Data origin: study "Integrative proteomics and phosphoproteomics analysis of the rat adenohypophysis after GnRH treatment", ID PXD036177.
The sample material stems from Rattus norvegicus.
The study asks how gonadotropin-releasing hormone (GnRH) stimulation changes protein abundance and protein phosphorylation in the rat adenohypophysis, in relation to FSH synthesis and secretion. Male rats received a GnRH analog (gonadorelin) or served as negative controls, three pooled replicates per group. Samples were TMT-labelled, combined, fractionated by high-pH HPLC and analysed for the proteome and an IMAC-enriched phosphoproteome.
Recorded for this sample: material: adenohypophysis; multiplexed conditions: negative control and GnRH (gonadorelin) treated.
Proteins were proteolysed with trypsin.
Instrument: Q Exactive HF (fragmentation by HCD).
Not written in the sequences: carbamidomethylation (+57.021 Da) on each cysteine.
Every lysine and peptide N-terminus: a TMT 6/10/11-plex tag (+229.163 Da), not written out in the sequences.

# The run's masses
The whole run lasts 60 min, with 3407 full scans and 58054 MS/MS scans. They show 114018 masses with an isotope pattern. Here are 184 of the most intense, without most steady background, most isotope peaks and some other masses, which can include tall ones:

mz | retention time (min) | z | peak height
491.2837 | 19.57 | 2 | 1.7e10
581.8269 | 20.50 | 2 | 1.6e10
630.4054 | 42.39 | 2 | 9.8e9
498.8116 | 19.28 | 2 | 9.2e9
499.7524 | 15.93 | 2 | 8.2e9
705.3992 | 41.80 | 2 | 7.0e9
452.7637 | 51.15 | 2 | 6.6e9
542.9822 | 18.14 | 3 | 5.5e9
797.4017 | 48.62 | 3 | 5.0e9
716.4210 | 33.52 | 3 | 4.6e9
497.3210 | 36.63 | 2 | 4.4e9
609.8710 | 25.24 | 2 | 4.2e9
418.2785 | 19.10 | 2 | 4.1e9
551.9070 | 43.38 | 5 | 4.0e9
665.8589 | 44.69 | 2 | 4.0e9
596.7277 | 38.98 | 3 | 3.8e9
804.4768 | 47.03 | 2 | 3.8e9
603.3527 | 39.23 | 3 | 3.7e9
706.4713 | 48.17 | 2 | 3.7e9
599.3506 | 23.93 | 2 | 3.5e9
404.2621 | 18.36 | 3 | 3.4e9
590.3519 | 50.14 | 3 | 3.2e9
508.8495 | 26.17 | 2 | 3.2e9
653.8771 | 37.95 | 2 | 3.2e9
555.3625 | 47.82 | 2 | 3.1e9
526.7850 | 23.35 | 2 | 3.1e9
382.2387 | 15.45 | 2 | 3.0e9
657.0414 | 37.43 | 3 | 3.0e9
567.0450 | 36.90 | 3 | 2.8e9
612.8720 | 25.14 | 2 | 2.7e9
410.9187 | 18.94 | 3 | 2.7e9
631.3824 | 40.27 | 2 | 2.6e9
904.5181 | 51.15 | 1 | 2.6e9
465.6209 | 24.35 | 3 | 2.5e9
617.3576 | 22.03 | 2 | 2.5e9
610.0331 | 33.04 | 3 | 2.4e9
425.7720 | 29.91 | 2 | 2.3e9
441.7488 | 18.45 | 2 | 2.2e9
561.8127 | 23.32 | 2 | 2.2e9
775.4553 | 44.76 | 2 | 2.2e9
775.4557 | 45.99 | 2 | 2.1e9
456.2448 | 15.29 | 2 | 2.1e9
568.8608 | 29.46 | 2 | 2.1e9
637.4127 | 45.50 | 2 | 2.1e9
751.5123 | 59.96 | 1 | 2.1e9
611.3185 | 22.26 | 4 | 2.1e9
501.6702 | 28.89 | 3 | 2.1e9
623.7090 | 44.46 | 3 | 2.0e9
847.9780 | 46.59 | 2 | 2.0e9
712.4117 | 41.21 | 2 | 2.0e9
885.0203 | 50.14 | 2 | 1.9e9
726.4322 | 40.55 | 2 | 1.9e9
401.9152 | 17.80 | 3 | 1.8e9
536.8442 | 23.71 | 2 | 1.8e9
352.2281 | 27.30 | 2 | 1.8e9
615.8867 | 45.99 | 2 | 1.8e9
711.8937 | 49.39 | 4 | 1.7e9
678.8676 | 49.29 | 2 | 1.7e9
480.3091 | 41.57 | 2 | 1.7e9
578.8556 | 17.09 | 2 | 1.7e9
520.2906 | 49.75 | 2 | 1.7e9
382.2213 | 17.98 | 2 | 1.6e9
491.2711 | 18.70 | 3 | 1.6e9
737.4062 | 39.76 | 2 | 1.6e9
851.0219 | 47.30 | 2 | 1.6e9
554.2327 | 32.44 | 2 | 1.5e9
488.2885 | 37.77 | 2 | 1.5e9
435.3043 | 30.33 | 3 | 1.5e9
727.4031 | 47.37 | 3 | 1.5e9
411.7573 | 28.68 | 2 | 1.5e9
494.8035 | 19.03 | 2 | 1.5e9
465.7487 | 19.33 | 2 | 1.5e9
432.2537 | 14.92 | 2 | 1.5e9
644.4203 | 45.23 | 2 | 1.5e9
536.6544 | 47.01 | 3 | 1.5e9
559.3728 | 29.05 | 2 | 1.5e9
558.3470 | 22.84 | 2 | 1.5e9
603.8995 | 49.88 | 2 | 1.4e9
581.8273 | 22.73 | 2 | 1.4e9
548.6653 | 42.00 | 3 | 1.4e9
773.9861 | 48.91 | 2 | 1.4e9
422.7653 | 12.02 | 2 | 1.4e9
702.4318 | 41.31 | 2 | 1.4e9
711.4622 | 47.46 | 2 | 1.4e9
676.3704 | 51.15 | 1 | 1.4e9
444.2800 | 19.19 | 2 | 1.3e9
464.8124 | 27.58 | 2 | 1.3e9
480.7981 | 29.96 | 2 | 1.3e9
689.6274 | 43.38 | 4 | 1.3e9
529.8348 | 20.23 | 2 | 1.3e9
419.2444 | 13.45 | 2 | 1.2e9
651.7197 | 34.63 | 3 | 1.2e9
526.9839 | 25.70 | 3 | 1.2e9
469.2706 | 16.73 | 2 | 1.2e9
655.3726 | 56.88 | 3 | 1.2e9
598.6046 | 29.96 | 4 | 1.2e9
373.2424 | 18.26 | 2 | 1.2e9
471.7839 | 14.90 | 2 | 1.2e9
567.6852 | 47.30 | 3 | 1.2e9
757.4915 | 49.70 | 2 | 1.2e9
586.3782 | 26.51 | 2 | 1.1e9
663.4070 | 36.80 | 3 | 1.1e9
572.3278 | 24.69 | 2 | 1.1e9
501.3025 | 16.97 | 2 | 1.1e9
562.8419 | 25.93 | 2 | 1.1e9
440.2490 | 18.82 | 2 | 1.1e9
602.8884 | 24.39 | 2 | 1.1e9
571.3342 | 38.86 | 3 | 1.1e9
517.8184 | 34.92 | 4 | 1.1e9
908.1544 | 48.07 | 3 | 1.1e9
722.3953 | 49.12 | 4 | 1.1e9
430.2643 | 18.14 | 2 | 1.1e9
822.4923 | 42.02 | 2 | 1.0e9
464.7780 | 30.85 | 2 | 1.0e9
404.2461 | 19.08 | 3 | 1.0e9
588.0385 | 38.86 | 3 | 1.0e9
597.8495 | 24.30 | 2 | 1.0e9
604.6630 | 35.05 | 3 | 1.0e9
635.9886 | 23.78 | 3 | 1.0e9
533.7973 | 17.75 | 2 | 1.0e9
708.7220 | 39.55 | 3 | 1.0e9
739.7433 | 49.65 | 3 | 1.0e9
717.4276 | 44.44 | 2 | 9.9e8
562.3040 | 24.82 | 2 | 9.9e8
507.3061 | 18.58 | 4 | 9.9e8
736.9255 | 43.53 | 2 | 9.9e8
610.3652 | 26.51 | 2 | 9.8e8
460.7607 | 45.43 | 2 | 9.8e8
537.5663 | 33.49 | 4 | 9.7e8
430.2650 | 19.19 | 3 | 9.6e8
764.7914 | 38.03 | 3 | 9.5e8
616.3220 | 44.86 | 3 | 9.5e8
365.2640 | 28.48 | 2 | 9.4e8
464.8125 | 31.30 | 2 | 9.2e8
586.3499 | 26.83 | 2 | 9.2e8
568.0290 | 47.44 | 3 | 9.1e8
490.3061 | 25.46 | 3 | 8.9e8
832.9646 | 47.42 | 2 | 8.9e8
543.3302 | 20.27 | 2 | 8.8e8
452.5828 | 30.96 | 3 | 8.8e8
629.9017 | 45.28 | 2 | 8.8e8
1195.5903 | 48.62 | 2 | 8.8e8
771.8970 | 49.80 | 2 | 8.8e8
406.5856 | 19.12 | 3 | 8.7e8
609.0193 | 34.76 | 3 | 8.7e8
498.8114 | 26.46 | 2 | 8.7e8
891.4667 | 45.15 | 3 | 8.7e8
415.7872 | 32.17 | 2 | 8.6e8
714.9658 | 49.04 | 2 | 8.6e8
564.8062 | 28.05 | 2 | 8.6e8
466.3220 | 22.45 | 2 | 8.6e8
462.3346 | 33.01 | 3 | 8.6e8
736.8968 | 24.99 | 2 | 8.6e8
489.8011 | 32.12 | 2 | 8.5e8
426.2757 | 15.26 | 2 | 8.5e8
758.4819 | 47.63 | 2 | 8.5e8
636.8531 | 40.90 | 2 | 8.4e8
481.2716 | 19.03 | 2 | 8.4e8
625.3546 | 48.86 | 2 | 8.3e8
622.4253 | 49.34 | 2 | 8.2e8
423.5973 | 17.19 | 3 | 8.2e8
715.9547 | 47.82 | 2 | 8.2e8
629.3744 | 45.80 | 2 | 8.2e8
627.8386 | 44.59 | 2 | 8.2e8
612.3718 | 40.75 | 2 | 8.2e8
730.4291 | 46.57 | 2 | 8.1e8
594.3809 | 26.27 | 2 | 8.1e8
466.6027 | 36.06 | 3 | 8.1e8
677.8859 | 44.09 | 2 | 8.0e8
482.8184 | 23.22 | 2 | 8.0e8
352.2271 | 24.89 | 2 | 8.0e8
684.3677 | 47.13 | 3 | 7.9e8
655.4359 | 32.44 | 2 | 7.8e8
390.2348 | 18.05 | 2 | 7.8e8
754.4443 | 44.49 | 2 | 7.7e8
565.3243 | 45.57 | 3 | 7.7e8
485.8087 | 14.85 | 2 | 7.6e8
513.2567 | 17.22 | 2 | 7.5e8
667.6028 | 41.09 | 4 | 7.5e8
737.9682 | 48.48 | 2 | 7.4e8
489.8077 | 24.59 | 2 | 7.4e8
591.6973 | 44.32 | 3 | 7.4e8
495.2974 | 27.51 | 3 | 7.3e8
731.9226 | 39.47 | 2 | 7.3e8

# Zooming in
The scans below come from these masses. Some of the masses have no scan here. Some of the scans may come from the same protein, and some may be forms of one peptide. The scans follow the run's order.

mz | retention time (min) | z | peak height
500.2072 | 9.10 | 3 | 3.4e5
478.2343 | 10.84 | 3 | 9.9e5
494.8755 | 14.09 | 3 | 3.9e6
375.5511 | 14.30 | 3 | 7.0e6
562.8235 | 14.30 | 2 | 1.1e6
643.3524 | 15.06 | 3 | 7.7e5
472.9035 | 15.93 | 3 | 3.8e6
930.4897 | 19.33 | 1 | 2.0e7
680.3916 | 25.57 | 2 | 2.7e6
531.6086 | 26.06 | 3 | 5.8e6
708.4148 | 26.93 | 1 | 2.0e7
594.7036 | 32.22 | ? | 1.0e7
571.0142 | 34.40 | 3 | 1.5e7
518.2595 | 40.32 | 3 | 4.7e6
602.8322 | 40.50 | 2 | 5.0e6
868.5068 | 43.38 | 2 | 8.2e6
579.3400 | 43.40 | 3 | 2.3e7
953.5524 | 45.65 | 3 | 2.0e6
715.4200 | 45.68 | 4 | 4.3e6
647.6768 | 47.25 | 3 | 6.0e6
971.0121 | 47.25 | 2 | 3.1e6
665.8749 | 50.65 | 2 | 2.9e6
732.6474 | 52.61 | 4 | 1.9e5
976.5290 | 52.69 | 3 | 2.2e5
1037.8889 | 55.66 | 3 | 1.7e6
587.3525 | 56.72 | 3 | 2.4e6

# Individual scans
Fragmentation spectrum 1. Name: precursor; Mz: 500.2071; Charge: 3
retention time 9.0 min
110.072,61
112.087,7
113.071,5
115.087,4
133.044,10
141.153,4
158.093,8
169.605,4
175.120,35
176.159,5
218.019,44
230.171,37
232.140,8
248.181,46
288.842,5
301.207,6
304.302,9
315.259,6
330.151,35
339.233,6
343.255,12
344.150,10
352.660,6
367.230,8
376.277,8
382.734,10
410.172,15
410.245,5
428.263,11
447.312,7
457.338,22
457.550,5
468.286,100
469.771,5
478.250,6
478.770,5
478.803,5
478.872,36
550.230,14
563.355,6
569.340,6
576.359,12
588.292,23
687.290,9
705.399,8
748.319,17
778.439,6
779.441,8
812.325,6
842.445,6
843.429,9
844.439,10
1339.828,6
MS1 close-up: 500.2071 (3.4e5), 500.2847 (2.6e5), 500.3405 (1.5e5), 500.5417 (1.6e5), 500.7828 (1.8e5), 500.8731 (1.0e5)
Labelled peaks: 175.120 is y1 +R, 232.140 is y2 +G, 812.325 is y6, 550.230 is b2 +CC, 687.290 is b3 +H, 344.150 is b3++, 158.093 is y1-NH3, 428.263 is y4-CH4SO, 588.292 is y5-CH4SO, 748.319 is y6-CH4SO, 478.872 is precursor-CH4SO+++, 110.072 is Imm-H, 112.087 is Imm-R-NH3, 133.044 is Imm-C(cam), 230.171 is intact tag
Proposed peptide: CCHCCM[+15.9949]LGR, probability 95%
From: Fibulin-1 (Fbln1, D3ZQ25)

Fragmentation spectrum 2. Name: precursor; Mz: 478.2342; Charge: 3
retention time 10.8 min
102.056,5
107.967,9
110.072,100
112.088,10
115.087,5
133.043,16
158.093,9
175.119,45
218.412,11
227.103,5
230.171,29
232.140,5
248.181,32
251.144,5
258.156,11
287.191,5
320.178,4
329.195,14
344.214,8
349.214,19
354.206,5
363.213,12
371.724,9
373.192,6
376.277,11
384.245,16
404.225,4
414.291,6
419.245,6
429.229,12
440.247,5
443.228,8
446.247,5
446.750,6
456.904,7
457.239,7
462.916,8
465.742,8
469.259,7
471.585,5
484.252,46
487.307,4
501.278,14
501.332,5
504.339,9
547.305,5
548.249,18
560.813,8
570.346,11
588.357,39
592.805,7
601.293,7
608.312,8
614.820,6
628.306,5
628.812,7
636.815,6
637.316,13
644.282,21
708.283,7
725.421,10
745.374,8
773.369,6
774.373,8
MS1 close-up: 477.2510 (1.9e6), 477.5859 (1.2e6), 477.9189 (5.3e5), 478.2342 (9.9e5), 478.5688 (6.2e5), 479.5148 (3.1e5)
Labelled peaks: 175.119 is y1 +R, 548.249 is y4 +PEM[+15.9949], 708.283 is y5 +C, 414.291 is b2 +AL, 501.332 is b3 +S, 588.357 is b4 +S, 725.421 is b5 +H, 363.213 is b5++, 443.228 is b6++ +C, 158.093 is y1-NH3, 258.156 is y2-CH4SO, 484.252 is y4-CH4SO, 644.282 is y5-CH4SO, 570.346 is b4-H2O, 354.206 is b5-H2O++, 456.904 is precursor-CH4SO+++, 102.056 is Imm-E, 110.072 is Imm-H, 112.088 is Imm-R-NH3, 133.043 is Imm-C(cam), 230.171 is intact tag, 457.239 is precursor-CH4SO+++ 13C
Proposed peptide: ALSSHCPEM[+15.9949]R, probability 85% / ALSSHCP[+15.9949]EMR, probability 10%
The fragments leave the site open.
From: Beta-1,4-glucuronyltransferase 1 (B4gat1, D3ZHA1)

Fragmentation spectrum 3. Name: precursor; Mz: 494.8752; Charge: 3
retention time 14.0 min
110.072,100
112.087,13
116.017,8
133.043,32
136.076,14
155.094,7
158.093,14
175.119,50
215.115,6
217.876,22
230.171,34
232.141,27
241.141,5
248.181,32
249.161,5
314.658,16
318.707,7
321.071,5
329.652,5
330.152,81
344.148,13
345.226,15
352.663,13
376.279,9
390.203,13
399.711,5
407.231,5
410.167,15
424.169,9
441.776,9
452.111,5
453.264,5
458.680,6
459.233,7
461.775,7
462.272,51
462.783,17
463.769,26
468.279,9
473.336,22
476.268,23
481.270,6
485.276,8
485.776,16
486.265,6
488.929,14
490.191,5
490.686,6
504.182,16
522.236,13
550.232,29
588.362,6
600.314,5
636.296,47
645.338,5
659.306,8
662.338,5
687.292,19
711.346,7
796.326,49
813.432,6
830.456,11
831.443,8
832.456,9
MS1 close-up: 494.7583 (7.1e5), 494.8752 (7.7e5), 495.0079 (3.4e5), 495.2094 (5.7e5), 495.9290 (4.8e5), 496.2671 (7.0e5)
Against scan 1, the neutral mass is about 16.00 Da lighter. Shared peaks include that scan's b2, b3, b3++, y1 and y2. Moved by the same mass: that scan's y6 to 796.326.
Labelled peaks: 175.119 is y1 +R, 232.141 is y2 +G, 345.226 is y3 +L, 476.268 is y4 +M, 636.296 is y5 +C, 796.326 is y6 +C, 390.203 is b1 +C, 550.232 is b2 +C, 687.292 is b3 +H, 344.148 is b3++, 424.169 is b4++ +C, 504.182 is b5++ +C, 158.093 is y1-NH3, 215.115 is y2-NH3, 459.233 is y4-NH3, 458.680 is y7-NH3++, 522.236 is a2, 659.306 is a3, 321.071 is int. CC, 452.111 is int. CCM, 110.072 is Imm-H, 112.087 is Imm-R-NH3, 133.043 is Imm-C(cam), 230.171 is intact tag
Proposed peptide: CCHCCMLGR, probability 99%
From: Fibulin-1 (Fbln1, D3ZQ25)

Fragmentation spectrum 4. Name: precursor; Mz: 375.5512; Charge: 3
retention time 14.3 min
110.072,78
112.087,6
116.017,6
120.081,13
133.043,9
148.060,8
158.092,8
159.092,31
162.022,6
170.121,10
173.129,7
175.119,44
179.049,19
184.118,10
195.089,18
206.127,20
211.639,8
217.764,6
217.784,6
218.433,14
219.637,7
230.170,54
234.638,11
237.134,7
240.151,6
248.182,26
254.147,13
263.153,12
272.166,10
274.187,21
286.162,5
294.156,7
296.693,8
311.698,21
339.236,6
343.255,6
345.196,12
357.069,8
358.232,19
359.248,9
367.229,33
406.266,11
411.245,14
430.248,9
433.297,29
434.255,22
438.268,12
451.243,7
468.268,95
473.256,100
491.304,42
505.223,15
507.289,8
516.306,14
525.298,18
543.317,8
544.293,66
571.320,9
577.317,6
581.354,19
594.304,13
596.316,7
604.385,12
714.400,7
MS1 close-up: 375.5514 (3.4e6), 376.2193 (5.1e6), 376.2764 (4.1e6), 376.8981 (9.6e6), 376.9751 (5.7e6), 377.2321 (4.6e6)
Labelled peaks: 175.119 is y1 +R, 274.187 is y2 +V, 411.245 is y3 +H, 206.127 is y3++, 468.268 is y4 +G, 234.638 is y4++, 581.354 is y5 +L, 358.232 is b1 +Q, 473.256 is b2 +D, 544.293 is b3 +A, 714.400 is b5 +LG, 158.092 is y1-NH3, 451.243 is y4-NH3, 195.089 is int. GH, 237.134 is int. HV, 294.156 is int. GHV, 110.072 is Imm-H, 112.087 is Imm-R-NH3, 230.170 is intact tag
Proposed peptide: QDALGHVR, probability 99%
From: 1-acylglycerol-3-phosphate O-acyltransferase 5 (Agpat5, A0ABK0M2Y8)

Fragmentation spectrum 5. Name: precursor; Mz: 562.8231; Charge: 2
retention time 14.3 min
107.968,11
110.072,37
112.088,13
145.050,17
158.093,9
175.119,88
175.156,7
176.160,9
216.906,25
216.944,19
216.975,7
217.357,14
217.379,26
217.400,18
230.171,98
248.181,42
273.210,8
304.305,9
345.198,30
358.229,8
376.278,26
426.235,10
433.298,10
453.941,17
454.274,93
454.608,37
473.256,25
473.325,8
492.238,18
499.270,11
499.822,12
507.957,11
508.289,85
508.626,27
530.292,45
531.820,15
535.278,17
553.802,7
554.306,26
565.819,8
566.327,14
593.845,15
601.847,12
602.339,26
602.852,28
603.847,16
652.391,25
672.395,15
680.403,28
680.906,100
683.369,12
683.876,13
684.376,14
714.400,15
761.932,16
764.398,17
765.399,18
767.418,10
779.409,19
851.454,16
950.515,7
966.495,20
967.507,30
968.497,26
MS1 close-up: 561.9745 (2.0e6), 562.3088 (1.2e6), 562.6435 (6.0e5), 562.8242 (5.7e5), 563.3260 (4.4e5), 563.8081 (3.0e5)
Same neutral mass as scan 4, at another charge and at about the same time. Recurring here: scan 4's b1, b2, b5 and y1.
Labelled peaks: 175.119 is y1 +R, 652.391 is y6, 767.418 is y7 +D, 358.229 is b1 +Q, 473.256 is b2 +D, 714.400 is b5 +ALG, 851.454 is b6 +H, 426.235 is b6++, 158.093 is y1-NH3, 554.306 is precursor-NH3++, 110.072 is Imm-H, 112.088 is Imm-R-NH3, 230.171 is intact tag
Proposed peptide: QDALGHVR, probability 95%
From: 1-acylglycerol-3-phosphate O-acyltransferase 5 (Agpat5, A0ABK0M2Y8)

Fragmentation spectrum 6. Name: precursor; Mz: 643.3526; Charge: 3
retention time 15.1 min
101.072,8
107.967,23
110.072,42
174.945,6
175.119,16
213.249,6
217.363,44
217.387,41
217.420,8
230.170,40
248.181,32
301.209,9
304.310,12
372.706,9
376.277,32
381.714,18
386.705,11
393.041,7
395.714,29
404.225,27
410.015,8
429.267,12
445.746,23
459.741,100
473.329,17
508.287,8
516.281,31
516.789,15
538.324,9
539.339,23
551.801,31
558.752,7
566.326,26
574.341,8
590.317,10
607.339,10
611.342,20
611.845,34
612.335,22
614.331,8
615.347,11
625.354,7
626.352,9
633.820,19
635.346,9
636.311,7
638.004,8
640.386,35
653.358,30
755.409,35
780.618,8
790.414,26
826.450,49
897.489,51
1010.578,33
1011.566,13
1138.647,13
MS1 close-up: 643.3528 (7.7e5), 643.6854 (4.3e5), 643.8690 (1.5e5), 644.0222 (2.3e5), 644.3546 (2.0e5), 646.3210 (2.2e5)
Labelled peaks: 376.277 is y1 +K, 539.339 is y2 +Y, 640.386 is y3 +T, 755.409 is y4 +D, 826.450 is y5 +A, 897.489 is y6 +A, 1010.578 is y7 +L, 301.209 is b1 +A, 429.267 is b2 +Q, 566.326 is b3 +H, 653.358 is b4 +S, 790.414 is b5 +H, 395.714 is b5++, 459.741 is b6++ +Q, 516.281 is b7++ +L, 551.801 is b8++ +A, 635.346 is b4-H2O, 386.705 is b5-H2O++, 538.324 is a3, 101.072 is Imm-Q, 110.072 is Imm-H, 230.170 is intact tag
Proposed peptide: AQHSHQLAADTYK, probability 75%

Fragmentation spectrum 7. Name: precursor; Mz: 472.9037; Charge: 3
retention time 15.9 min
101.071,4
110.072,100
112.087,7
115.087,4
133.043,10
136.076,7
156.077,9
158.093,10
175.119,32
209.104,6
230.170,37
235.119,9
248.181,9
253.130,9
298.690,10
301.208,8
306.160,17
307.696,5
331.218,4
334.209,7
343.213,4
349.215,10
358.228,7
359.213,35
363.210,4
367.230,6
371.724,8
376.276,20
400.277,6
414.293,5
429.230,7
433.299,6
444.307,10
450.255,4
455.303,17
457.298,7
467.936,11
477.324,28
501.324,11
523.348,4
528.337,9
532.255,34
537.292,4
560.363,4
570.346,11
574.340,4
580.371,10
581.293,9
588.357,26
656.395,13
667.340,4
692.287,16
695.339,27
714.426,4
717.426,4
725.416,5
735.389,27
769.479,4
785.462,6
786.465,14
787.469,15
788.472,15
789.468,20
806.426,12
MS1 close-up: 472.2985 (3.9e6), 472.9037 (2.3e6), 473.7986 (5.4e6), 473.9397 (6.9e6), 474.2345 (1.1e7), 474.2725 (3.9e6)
Against scan 2, this peptide measures about 15.99 Da lighter. The peaks in common include that scan's b2, b3, b4, b5, b5++ and y1. Shifted by that mass: scan 2's y4 to 532.255, y5 to 692.287.
Labelled peaks: 175.119 is y1 +R, 306.160 is y2 +M, 532.255 is y4 +PE, 692.287 is y5 +C, 301.208 is b1 +A, 414.293 is b2 +L, 501.324 is b3 +S, 588.357 is b4 +S, 725.416 is b5 +H, 363.210 is b5++, 158.093 is y1-NH3, 570.346 is b4-H2O, 560.363 is a4, 110.072 is Imm-H, 112.087 is Imm-R-NH3, 133.043 is Imm-C(cam), 230.170 is intact tag
Proposed peptide: ALSSHCPEMR, probability 99%
From: Beta-1,4-glucuronyltransferase 1 (B4gat1, D3ZHA1)

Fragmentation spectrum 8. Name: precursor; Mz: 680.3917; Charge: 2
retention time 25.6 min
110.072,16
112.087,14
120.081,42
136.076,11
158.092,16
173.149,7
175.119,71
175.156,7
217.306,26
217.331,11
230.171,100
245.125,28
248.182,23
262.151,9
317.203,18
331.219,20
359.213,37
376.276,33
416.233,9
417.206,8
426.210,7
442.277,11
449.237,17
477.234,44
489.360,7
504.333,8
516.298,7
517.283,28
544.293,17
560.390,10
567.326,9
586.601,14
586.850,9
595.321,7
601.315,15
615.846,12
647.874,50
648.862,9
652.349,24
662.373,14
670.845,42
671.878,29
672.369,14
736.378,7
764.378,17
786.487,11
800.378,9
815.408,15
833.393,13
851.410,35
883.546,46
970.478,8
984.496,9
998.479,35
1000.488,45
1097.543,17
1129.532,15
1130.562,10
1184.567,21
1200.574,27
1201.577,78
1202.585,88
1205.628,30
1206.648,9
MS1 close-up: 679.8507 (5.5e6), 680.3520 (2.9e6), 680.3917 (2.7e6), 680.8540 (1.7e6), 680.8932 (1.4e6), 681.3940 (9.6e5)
Labelled peaks: 376.276 is y1 +K, 489.360 is y2 +L, 560.390 is y3 +A, 786.487 is y5 +PE, 883.546 is y6 +P, 442.277 is y6++, 317.203 is b1 +S, 477.234 is b2 +C, 800.378 is b5 +PPE, 984.496 is b7 +AL, 449.237 is a2, 671.878 is precursor-NH3++, 230.171 is intact tag
Proposed peptide: SCPPEALK, probability 99%
From: Telomerase protein component 1 (Tep1, O08653)
Likely co-fragmented peptide: EGQGYSFVSR/2 at m/z 679.85, with 175.119 is y1, 262.151 is y2, 416.233 is b2, 544.293 is b3, 595.321 is y5, 601.315 is b4, 764.378 is b5, 815.408 is y7, 851.410 is b6, 998.479 is b7, 1000.488 is y9, 1097.543 is b8

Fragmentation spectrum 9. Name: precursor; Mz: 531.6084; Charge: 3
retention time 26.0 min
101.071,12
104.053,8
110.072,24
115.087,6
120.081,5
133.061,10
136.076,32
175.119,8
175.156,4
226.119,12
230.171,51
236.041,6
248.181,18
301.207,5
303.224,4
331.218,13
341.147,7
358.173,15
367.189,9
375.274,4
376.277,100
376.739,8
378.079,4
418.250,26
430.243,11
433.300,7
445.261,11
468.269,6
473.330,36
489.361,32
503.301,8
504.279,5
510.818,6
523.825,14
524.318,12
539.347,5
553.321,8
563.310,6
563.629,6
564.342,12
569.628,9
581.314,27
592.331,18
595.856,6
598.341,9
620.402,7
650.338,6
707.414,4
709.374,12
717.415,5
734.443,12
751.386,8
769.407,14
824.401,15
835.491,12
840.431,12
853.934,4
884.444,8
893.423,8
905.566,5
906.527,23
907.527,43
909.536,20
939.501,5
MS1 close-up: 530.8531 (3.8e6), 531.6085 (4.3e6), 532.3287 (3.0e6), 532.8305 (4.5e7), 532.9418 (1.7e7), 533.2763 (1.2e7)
Labelled peaks: -
Proposed peptide: unknown

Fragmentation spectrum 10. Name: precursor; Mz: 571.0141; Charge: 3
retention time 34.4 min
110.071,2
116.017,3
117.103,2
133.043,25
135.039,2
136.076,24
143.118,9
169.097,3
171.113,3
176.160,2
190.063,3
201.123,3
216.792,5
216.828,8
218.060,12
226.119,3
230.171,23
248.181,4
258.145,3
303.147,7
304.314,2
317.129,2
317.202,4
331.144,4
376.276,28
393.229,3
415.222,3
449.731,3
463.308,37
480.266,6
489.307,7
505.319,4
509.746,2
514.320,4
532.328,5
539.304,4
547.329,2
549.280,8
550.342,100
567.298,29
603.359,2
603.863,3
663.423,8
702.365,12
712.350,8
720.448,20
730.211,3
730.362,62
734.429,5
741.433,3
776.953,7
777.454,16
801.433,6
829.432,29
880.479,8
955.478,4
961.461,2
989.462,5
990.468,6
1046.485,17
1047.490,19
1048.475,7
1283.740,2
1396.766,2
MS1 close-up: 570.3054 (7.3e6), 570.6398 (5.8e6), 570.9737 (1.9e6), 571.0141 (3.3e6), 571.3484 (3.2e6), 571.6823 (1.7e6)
Labelled peaks: 376.276 is y1 +K, 505.319 is y2 +E, 489.307 is y4++ +KD, 603.359 is y6++ +LD, 393.229 is b1 +Y, 734.429 is b4 +LLD, 603.863 is b6++ +KD, 136.076 is Imm-Y, 230.171 is intact tag
Proposed peptide: YLLDKDEK, probability 90%
From: Nuclear receptor coactivator (Ncoa1, A0A8I6GLM3)
Likely co-fragmented peptide: SYSYVCGISSK/3 at m/z 570.31, with 463.308 is y2, 480.266 is b2, 550.342 is y3, 567.298 is b3, 663.423 is y4, 720.448 is y5, 730.362 is b4, 829.432 is b5, 880.479 is y6, 989.462 is b6, 1046.485 is b7

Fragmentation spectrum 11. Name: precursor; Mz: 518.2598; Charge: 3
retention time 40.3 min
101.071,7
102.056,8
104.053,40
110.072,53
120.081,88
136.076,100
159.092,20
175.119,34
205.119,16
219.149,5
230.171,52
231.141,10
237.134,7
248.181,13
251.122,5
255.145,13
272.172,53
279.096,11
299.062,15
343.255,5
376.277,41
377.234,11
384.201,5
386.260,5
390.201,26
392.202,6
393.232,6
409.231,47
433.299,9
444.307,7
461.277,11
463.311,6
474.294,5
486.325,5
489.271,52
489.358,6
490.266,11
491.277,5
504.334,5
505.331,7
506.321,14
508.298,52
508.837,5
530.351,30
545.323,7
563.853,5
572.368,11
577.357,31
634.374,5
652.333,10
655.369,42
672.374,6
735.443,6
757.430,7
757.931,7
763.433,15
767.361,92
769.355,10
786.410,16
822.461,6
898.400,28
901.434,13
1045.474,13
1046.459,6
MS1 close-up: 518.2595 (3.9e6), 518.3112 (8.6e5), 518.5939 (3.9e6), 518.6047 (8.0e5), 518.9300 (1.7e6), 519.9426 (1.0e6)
Labelled peaks: 175.119 is y1 +R, 272.172 is y2 +P, 409.231 is y3 +H, 205.119 is y3++, 508.298 is y4 +V, 655.369 is y5 +F, 786.410 is y6 +M, 901.434 is y7 +D, 390.201 is b1 +C, 489.271 is b2 +V, 652.333 is b3 +Y, 767.361 is b4 +D, 898.400 is b5 +M, 1045.474 is b6 +F, 255.145 is y2-NH3, 392.202 is y3-NH3, 491.277 is y4-NH3, 461.277 is a2, 237.134 is int. VH, 279.096 is int. YD, 384.201 is int. FVH, 104.053 is Imm-M, 110.072 is Imm-H, 120.081 is Imm-F, 136.076 is Imm-Y, 230.171 is intact tag
Proposed peptide: CVYDMFVHPR, probability 99%
From: Histone-lysine N-methyltransferase SETD7 (Setd7, A0A8I6A0F7)

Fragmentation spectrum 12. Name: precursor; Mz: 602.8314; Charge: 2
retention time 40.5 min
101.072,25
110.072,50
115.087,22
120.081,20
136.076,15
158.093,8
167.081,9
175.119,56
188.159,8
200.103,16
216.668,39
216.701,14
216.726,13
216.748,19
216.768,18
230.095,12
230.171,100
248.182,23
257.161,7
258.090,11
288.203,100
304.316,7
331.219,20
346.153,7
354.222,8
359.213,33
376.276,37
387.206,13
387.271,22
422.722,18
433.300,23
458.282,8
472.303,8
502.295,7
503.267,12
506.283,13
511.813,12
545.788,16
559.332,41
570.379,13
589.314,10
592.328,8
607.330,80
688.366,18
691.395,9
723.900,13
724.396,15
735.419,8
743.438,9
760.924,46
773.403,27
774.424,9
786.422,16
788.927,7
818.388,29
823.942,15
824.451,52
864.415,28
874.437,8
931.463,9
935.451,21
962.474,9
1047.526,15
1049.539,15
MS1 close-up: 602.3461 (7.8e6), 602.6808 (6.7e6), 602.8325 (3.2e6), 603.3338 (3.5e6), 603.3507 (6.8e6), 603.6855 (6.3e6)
Labelled peaks: 175.119 is y1 +R, 387.271 is y3 +LV, 502.295 is y4 +D, 874.437 is y7 +GWE, 331.219 is b1 +T, 818.388 is b5, 931.463 is b6 +L, 158.093 is y1-NH3, 257.161 is y2-NH3, 230.171 is intact tag
Proposed peptide: TGWEDLVR, probability 90%
From: Nuclear receptor coactivator (Ncoa1, A0A8I6GLM3)

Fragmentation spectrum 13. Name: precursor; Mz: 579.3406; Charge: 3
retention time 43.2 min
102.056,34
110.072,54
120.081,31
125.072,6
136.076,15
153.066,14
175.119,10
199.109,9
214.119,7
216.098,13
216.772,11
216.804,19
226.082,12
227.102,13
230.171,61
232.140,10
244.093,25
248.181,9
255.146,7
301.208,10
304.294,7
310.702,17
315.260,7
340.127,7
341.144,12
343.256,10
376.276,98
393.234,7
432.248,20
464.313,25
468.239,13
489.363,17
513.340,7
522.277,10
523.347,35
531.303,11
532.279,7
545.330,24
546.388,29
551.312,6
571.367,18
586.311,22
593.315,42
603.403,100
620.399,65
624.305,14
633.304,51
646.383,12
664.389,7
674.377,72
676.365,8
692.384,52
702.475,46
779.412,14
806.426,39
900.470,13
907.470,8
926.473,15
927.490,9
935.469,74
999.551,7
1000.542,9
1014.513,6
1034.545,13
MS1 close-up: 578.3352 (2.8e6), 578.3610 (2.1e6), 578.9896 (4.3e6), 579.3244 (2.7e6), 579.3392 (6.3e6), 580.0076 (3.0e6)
Labelled peaks: 376.276 is y1 +K, 489.363 is y2 +I, 546.388 is y3 +G, 603.403 is y4 +G, 702.475 is y5 +V, 522.277 is b2 +EY, 593.315 is b3 +A, 692.384 is b4 +V, 806.426 is b5 +N, 935.469 is b6 +E, 1034.545 is b7 +V, 674.377 is b4-H2O, 664.389 is a4, 907.470 is a6, 214.119 is int. VN, 216.098 is int. NE-CO, 226.082 is int. NE-H2O, 244.093 is int. NE, 102.056 is Imm-E, 136.076 is Imm-Y, 230.171 is intact tag
Proposed peptide: EYAVNEVVGGIK, probability 98%
From: Mortality factor 4-like protein 2 (Morf4l2, Q6QI89)
Likely co-fragmented peptide: AMLEPENTPFK/3 at m/z 578.99, with 432.248 is b2, 523.347 is y2, 545.330 is b3, 620.399 is y3, 900.470 is b6, 1014.513 is b7

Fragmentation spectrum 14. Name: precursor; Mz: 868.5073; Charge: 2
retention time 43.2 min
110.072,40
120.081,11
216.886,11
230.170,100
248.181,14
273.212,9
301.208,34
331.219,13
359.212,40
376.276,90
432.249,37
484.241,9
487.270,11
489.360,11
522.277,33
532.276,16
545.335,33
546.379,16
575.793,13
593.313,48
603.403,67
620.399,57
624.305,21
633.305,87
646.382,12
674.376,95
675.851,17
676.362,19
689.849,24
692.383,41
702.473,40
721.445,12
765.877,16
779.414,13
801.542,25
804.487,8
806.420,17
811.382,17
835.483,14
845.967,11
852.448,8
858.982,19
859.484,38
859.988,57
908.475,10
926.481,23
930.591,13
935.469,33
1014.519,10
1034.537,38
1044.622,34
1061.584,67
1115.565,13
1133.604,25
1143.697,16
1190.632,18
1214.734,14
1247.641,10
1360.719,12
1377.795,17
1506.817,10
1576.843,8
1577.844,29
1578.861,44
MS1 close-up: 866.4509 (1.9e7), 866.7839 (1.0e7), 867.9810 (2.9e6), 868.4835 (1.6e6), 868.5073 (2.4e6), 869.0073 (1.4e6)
The same neutral mass as scan 13, at another charge and at about the same time. The peaks in common include that scan's b5, b6, b7, y1, y2, y3, y4 and y5.
Labelled peaks: 376.276 is y1 +K, 489.360 is y2 +I, 546.379 is y3 +G, 603.403 is y4 +G, 702.473 is y5 +V, 801.542 is y6 +V, 930.591 is y7 +E, 1044.622 is y8 +N, 1143.697 is y9 +V, 1214.734 is y10 +A, 1377.795 is y11 +Y, 359.212 is b1 +E, 522.277 is b2 +Y, 593.313 is b3 +A, 692.383 is b4 +V, 806.420 is b5 +N, 935.469 is b6 +E, 1034.537 is b7 +V, 1133.604 is b8 +V, 1190.632 is b9 +G, 1247.641 is b10 +G, 1360.719 is b11 +I, 674.376 is b4-H2O, 331.219 is a1, 859.988 is precursor-NH3++, 230.170 is intact tag
Proposed peptide: EYAVNEVVGGIK, probability 99%
From: Mortality factor 4-like protein 2 (Morf4l2, Q6QI89)

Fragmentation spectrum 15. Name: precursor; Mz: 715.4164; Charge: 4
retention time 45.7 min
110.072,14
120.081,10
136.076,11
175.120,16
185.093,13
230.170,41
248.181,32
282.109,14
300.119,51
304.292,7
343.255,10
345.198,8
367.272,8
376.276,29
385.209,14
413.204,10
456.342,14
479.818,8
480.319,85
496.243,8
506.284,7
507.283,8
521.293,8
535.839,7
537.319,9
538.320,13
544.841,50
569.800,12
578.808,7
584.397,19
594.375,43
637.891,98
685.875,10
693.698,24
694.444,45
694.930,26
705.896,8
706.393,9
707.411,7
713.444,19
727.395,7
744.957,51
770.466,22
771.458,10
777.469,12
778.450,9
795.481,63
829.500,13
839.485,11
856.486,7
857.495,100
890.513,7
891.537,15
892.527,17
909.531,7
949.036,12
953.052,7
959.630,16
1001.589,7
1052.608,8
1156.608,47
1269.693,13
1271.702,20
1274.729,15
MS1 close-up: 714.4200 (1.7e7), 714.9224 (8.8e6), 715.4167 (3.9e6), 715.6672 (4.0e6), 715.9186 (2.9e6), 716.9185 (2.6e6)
Labelled peaks: 376.276 is y1 +K, 367.272 is y2++ +K, 959.630 is y4 +PE, 480.319 is y4++, 544.841 is y5++ +E, 594.375 is y6++ +V, 637.891 is y7++ +S, 744.957 is y9++ +TL, 795.481 is y10++ +T, 909.531 is y12++ +DI, 953.052 is y13++ +S, 1001.589 is y14++ +P, 343.255 is b1 +L, 456.342 is b2 +L, 584.397 is b3 +Q, 713.444 is b4 +E, 770.466 is b5 +G, 857.495 is b6 +S, 1156.608 is b9 +PSD, 1269.693 is b10 +I, 535.839 is y5-H2O++, 839.485 is b6-H2O, 829.500 is a6, 185.093 is int. SP, 282.109 is int. PSD-H2O, 300.119 is int. PSD, 413.204 is int. PSDI, 230.170 is intact tag
Proposed peptide: LLQEGSPSDITTLSVEPEKK, probability 99%
From: Nuclear receptor coactivator (Ncoa1, A0A8I6GLM3)

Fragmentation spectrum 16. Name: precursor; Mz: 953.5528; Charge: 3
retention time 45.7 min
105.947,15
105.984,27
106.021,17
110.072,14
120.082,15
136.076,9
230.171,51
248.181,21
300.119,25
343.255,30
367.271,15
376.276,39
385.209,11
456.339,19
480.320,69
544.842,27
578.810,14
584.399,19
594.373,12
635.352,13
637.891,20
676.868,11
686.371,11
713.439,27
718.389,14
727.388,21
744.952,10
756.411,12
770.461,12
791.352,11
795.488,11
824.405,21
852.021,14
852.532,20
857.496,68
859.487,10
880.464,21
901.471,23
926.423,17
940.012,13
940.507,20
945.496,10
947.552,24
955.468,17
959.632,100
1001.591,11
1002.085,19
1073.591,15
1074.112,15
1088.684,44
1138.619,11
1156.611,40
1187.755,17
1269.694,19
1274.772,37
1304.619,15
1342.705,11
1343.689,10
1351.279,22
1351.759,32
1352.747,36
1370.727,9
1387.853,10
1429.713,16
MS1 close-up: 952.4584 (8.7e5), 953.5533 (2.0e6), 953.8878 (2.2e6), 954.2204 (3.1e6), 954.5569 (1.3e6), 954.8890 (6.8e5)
Same neutral mass as scan 15, in a different charge state and at about the same time. Shared peaks include scan 15's y4, y4++, y5++, y6++, y7++, y9++, y10++ and y14++.
Labelled peaks: 376.276 is y1 +K, 367.271 is y2++ +K, 959.632 is y4 +PE, 480.320 is y4++, 1088.684 is y5 +E, 544.842 is y5++, 1187.755 is y6 +V, 594.373 is y6++, 1274.772 is y7 +S, 637.891 is y7++, 1387.853 is y8 +L, 744.952 is y9++ +T, 795.488 is y10++ +T, 852.021 is y11++ +I, 1001.591 is y14++ +PSD, 1073.591 is y16++ +GS, 343.255 is b1 +L, 456.339 is b2 +L, 584.399 is b3 +Q, 713.439 is b4 +E, 770.461 is b5 +G, 857.496 is b6 +S, 1156.611 is b9 +PSD, 1269.694 is b10 +I, 1370.727 is b11 +T, 1352.747 is b11-H2O, 947.552 is precursor-H2O+++, 300.119 is int. PSD, 230.171 is intact tag, 1002.085 is y14++ 13C
Proposed peptide: LLQEGSPSDITTLSVEPEKK, probability 99%
From: Nuclear receptor coactivator (Ncoa1, A0A8I6GLM3)

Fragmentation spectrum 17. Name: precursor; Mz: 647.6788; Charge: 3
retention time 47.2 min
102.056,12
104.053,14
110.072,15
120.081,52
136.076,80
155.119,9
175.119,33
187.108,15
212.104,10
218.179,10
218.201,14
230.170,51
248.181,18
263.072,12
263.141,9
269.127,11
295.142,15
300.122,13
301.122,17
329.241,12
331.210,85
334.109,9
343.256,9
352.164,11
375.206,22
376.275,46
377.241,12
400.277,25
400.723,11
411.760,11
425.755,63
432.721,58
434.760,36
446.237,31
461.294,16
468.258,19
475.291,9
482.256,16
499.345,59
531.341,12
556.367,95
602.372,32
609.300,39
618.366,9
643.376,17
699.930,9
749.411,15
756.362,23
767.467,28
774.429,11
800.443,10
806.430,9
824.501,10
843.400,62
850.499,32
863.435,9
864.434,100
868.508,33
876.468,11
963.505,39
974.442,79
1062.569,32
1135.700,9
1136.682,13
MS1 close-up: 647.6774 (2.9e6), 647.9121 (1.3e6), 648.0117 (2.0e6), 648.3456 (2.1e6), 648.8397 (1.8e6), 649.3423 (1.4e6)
Labelled peaks: 175.119 is y1 +R, 331.210 is y3 +GV, 446.237 is y4 +N[+0.9840], 609.300 is y5 +Y, 756.362 is y6 +F, 843.400 is y7 +S, 974.442 is y8 +M, 329.241 is b1 +V, 400.277 is b2 +A, 499.345 is b3 +V, 556.367 is b4 +G, 767.467 is b6 +PN, 868.508 is b7 +T, 850.499 is b7-H2O, 212.104 is int. PN, 269.127 is int. GPN, 104.053 is Imm-M, 120.081 is Imm-F, 136.076 is Imm-Y, 230.170 is intact tag
Proposed peptide: VAVGPNTVMSFYN[+0.9840]GVR, probability 99%
From: Histone-lysine N-methyltransferase SETD7 (Setd7, A0A8I6A0F7)

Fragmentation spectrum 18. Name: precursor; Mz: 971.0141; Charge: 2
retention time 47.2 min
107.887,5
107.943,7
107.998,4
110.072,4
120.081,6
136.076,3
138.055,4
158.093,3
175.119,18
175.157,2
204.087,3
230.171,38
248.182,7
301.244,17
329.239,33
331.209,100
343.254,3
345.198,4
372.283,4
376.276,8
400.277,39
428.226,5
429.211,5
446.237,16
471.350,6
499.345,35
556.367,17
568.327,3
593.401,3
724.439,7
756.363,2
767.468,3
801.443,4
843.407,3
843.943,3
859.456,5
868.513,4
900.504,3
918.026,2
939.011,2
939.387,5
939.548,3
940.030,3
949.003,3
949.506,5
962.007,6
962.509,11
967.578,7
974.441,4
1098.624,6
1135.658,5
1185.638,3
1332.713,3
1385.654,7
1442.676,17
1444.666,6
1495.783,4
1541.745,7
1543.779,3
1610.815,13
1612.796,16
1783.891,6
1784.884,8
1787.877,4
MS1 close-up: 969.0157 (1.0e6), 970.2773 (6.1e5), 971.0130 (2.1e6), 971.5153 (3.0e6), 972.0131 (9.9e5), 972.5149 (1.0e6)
The same neutral mass as scan 17, at another charge and at about the same time. Recurring here: scan 17's b6, b7, y1, y3, y4, y6, y7 and y8.
Labelled peaks: 175.119 is y1 +R, 331.209 is y3 +GV, 446.237 is y4 +N[+0.9840], 756.363 is y6 +FY, 843.407 is y7 +S, 974.441 is y8 +M, 1385.654 is y12, 1442.676 is y13 +G, 1541.745 is y14 +V, 329.239 is b1 +V, 400.277 is b2 +A, 499.345 is b3 +V, 556.367 is b4 +G, 767.468 is b6 +PN, 868.513 is b7 +T, 967.578 is b8 +V, 1098.624 is b9 +M, 1332.713 is b11 +SF, 1495.783 is b12 +Y, 1610.815 is b13 +N[+0.9840], 158.093 is y1-NH3, 428.226 is y4-H2O, 429.211 is y4-NH3, 301.244 is a1, 372.283 is a2, 471.350 is a3, 962.007 is precursor-H2O++, 120.081 is Imm-F, 136.076 is Imm-Y, 230.171 is intact tag, 962.509 is precursor-H2O++ 13C
Proposed peptide: VAVGPNTVMSFYN[+0.9840]GVR, probability 99%
From: Histone-lysine N-methyltransferase SETD7 (Setd7, A0A8I6A0F7)

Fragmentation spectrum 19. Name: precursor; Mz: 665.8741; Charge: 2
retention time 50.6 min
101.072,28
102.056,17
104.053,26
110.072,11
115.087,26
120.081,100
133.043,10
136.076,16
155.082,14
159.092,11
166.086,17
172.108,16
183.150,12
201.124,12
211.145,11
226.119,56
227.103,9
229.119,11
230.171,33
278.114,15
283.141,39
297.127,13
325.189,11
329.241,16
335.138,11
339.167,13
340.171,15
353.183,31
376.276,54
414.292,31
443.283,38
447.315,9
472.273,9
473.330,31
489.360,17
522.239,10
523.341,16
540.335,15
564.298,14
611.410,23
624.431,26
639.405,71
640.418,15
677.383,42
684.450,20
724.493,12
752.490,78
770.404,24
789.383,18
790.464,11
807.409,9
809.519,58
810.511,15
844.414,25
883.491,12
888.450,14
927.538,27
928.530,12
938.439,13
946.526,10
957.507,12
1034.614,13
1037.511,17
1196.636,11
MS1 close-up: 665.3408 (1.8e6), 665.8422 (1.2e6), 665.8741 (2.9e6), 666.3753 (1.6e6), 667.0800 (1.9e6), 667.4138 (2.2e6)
Labelled peaks: 166.086 is y1 +F, 297.127 is y2 +M, 522.239 is y4 +PQ, 329.241 is b1 +V, 443.283 is b2 +N, 540.335 is b3 +P, 639.405 is b4 +V, 752.490 is b5 +L, 1034.614 is b8 +GPQ, 611.410 is a4, 724.493 is a5, 283.141 is int. GPQ, 101.072 is Imm-Q, 104.053 is Imm-M, 120.081 is Imm-F, 230.171 is intact tag
Proposed peptide: VNPVLGPQMF, probability 99%
From: Importin N-terminal domain-containing protein (ENSRNOG00000062438, A0A8I6APG6)

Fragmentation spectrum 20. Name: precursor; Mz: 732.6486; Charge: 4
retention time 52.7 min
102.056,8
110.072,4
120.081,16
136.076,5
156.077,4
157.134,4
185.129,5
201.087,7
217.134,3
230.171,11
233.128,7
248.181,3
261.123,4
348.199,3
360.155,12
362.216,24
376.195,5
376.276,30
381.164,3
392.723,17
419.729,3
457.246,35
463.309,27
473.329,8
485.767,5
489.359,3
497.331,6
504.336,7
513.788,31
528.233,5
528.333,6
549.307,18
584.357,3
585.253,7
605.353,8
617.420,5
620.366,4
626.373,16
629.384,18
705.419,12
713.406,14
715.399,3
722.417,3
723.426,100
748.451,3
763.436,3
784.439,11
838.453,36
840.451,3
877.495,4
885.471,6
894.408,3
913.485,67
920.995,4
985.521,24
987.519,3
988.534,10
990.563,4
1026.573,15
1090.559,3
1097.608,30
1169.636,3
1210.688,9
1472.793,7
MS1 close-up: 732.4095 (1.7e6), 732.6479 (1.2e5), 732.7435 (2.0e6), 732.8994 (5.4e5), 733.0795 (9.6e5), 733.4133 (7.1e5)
Labelled peaks: 376.276 is y1 +K, 504.336 is y2 +Q, 617.420 is y3 +L, 877.495 is y5 +EM, 763.436 is y11++, 885.471 is y13++ +DE, 920.995 is y14++ +A, 528.333 is b3 +LGQ, 629.384 is b4 +T, 988.534 is b7 +PFD, 1090.559 is b18++, 102.056 is Imm-E, 110.072 is Imm-H, 120.081 is Imm-F, 230.171 is intact tag
Proposed peptide: LGQTPFDVADEGLVEHLEMLQK, probability 99%
From: Protein phosphatase 1 regulatory subunit (Ppp1r12b, A6ICC9)
Likely co-fragmented peptide: GPLSEAELALFDPYSK/3 at m/z 732.41, with 463.309 is y2, 497.331 is b3, 626.373 is y3, 713.406 is b5, 723.426 is y4, 784.439 is b6, 838.453 is y5, 913.485 is b7, 985.521 is y6, 1026.573 is b8, 1097.608 is b9, 1169.636 is y8, 1210.688 is b10, 1472.793 is b12

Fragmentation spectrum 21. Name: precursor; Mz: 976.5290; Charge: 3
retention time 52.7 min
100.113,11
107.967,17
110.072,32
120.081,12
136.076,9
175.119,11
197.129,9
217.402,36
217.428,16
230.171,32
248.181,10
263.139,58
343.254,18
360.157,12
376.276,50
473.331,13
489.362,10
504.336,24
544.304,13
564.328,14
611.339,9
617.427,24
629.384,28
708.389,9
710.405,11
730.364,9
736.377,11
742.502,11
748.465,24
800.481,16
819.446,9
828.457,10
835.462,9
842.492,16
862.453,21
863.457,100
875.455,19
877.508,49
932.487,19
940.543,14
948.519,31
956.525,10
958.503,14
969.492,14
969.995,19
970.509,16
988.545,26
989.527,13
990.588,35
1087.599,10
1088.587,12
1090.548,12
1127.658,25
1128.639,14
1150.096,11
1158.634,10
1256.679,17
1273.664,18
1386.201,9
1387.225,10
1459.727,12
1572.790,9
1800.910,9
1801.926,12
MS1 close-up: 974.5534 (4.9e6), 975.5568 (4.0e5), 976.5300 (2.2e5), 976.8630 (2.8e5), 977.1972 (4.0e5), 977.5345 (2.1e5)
The same neutral mass as scan 20, in a different charge state and at about the same time. Shared peaks include scan 20's b4, b7, b18++, y1, y2, y3 and y5.
Labelled peaks: 376.276 is y1 +K, 504.336 is y2 +Q, 617.427 is y3 +L, 748.465 is y4 +M, 877.508 is y5 +E, 990.588 is y6 +L, 1127.658 is y7 +H, 564.328 is y7++, 1256.679 is y8 +E, 970.509 is y15++, 1150.096 is y18++ +PFD, 343.254 is b1 +L, 629.384 is b4 +GQT, 988.545 is b7 +PFD, 1087.599 is b8 +V, 1158.634 is b9 +A, 1273.664 is b10 +D, 1459.727 is b12 +EG, 1572.790 is b13 +L, 1800.910 is b15 +VE, 969.492 is b16++ +H, 1090.548 is b18++ +LE, 819.446 is y12-NH3++, 360.157 is int. PFD, 110.072 is Imm-H, 120.081 is Imm-F, 230.171 is intact tag, 969.995 is b16++ 13C, 1801.926 is b15 13C
Proposed peptide: LGQTPFDVADEGLVEHLEMLQK, probability 99%
From: Protein phosphatase 1 regulatory subunit (Ppp1r12b, A6ICC9)

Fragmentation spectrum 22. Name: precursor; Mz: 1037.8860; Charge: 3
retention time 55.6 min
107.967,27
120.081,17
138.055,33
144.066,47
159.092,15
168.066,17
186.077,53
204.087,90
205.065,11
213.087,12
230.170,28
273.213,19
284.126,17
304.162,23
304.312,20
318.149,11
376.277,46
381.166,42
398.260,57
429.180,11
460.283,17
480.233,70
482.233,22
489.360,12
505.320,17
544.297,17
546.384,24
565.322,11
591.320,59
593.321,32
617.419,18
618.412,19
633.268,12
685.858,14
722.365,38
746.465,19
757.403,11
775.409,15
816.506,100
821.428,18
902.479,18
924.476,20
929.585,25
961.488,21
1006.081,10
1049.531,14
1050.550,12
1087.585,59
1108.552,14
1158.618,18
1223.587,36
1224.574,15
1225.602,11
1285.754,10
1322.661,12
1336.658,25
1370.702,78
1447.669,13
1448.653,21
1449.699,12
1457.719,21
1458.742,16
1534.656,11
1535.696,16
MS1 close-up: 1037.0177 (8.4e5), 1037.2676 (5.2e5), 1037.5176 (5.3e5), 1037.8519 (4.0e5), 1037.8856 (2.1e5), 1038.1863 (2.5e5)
Labelled peaks: 376.277 is y1 +K, 505.320 is y2 +E, 618.412 is y3 +L, 816.506 is y5 +PT, 929.585 is y6 +L, 1285.754 is y9 +DQL, 902.479 is b6, 1049.531 is b7 +F, 1322.661 is b10 +SAD, 757.403 is b5-NH3, 120.081 is Imm-F, 230.170 is intact tag
Proposed peptide: LESQSQFSADLDQFDQLLPTLEK with an M+1 precursor, probability 90%
From: Nuclear receptor coactivator (Ncoa1, A0A8I6GLM3)

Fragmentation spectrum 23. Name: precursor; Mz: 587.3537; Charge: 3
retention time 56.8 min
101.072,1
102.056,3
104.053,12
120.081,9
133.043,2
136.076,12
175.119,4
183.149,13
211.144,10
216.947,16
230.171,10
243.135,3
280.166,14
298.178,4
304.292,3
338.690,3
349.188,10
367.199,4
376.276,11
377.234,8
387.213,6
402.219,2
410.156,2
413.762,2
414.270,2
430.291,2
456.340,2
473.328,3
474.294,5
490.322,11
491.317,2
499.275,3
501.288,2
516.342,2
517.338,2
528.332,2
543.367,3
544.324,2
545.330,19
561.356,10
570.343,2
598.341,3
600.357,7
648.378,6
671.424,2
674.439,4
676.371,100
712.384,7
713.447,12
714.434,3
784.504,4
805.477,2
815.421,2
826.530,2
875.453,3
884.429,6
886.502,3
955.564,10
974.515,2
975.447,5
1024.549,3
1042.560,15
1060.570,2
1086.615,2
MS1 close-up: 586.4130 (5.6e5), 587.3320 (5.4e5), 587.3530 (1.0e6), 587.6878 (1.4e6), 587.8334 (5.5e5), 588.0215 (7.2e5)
Labelled peaks: 376.276 is y1 +K, 490.322 is y2 +N, 561.356 is y3 +A, 674.439 is y4 +L, 805.477 is y5 +M, 501.288 is b3 +GVD, 600.357 is b4 +V, 713.447 is b5 +I, 826.530 is b6 +I, 955.564 is b7 +E, 1086.615 is b8 +M, 544.324 is y3-NH3, 102.056 is Imm-E, 104.053 is Imm-M, 230.171 is intact tag
Proposed peptide: GVDVIIEMLANK, probability 99%
From: Quinone oxidoreductase (Cryz, Q6AYT0)

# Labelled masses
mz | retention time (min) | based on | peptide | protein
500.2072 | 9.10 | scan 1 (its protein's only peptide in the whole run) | CCHCCM[+15.9949]LGR | Fbln1 (rests on one peptide)
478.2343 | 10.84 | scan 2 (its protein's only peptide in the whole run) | ALSSHCPEM[+15.9949]R (site uncertain) | B4gat1 (rests on one peptide)
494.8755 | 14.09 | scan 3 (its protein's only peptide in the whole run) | CCHCCMLGR | Fbln1 (rests on one peptide)
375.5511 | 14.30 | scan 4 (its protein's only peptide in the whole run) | QDALGHVR | Agpat5 (rests on one peptide)
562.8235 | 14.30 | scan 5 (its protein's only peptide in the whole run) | QDALGHVR | Agpat5 (rests on one peptide)
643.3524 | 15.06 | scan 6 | AQHSHQLAADTYK (uncertain) | -
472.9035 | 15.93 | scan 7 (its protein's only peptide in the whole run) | ALSSHCPEMR | B4gat1 (rests on one peptide)
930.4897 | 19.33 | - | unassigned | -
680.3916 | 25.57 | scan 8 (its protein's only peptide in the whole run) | SCPPEALK | Tep1 (rests on one peptide)
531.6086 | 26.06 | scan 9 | unassigned | -
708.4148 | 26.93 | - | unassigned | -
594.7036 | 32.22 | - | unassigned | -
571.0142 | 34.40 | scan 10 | YLLDKDEK | Ncoa1
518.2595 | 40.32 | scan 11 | CVYDMFVHPR | Setd7
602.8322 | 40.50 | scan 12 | TGWEDLVR | Ncoa1
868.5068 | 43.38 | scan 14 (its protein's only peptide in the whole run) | EYAVNEVVGGIK | Morf4l2 (rests on one peptide)
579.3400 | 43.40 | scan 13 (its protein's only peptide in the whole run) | EYAVNEVVGGIK | Morf4l2 (rests on one peptide)
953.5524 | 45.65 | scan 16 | LLQEGSPSDITTLSVEPEKK | Ncoa1
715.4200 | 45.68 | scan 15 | LLQEGSPSDITTLSVEPEKK | Ncoa1
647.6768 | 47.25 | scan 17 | VAVGPNTVMSFYN[+0.9840]GVR | Setd7
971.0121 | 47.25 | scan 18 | VAVGPNTVMSFYN[+0.9840]GVR | Setd7
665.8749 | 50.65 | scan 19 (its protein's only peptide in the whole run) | VNPVLGPQMF | Importin N-terminal domain-containing protein (A0A8I6APG6) (rests on one peptide)
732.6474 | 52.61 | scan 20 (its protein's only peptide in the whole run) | LGQTPFDVADEGLVEHLEMLQK | Ppp1r12b (rests on one peptide)
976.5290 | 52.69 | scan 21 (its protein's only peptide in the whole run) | LGQTPFDVADEGLVEHLEMLQK | Ppp1r12b (rests on one peptide)
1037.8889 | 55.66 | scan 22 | LESQSQFSADLDQFDQLLPTLEK with an M+1 precursor | Ncoa1
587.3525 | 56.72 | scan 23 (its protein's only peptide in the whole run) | GVDVIIEMLANK | Cryz (rests on one peptide)

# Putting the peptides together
- Scans 10, 12, 15, 16 and 22: 4 peptides of Nuclear receptor coactivator (Ncoa1, A0A8I6GLM3). These scans cover residues 286-293, 694-713, 754-761 and 804-826 of its 1443 residues.
- Scans 11, 17 and 18: 2 peptides of Histone-lysine N-methyltransferase SETD7 (Setd7, A0A8I6A0F7). These scans cover residues 235-250 and 304-313 of its 367 residues.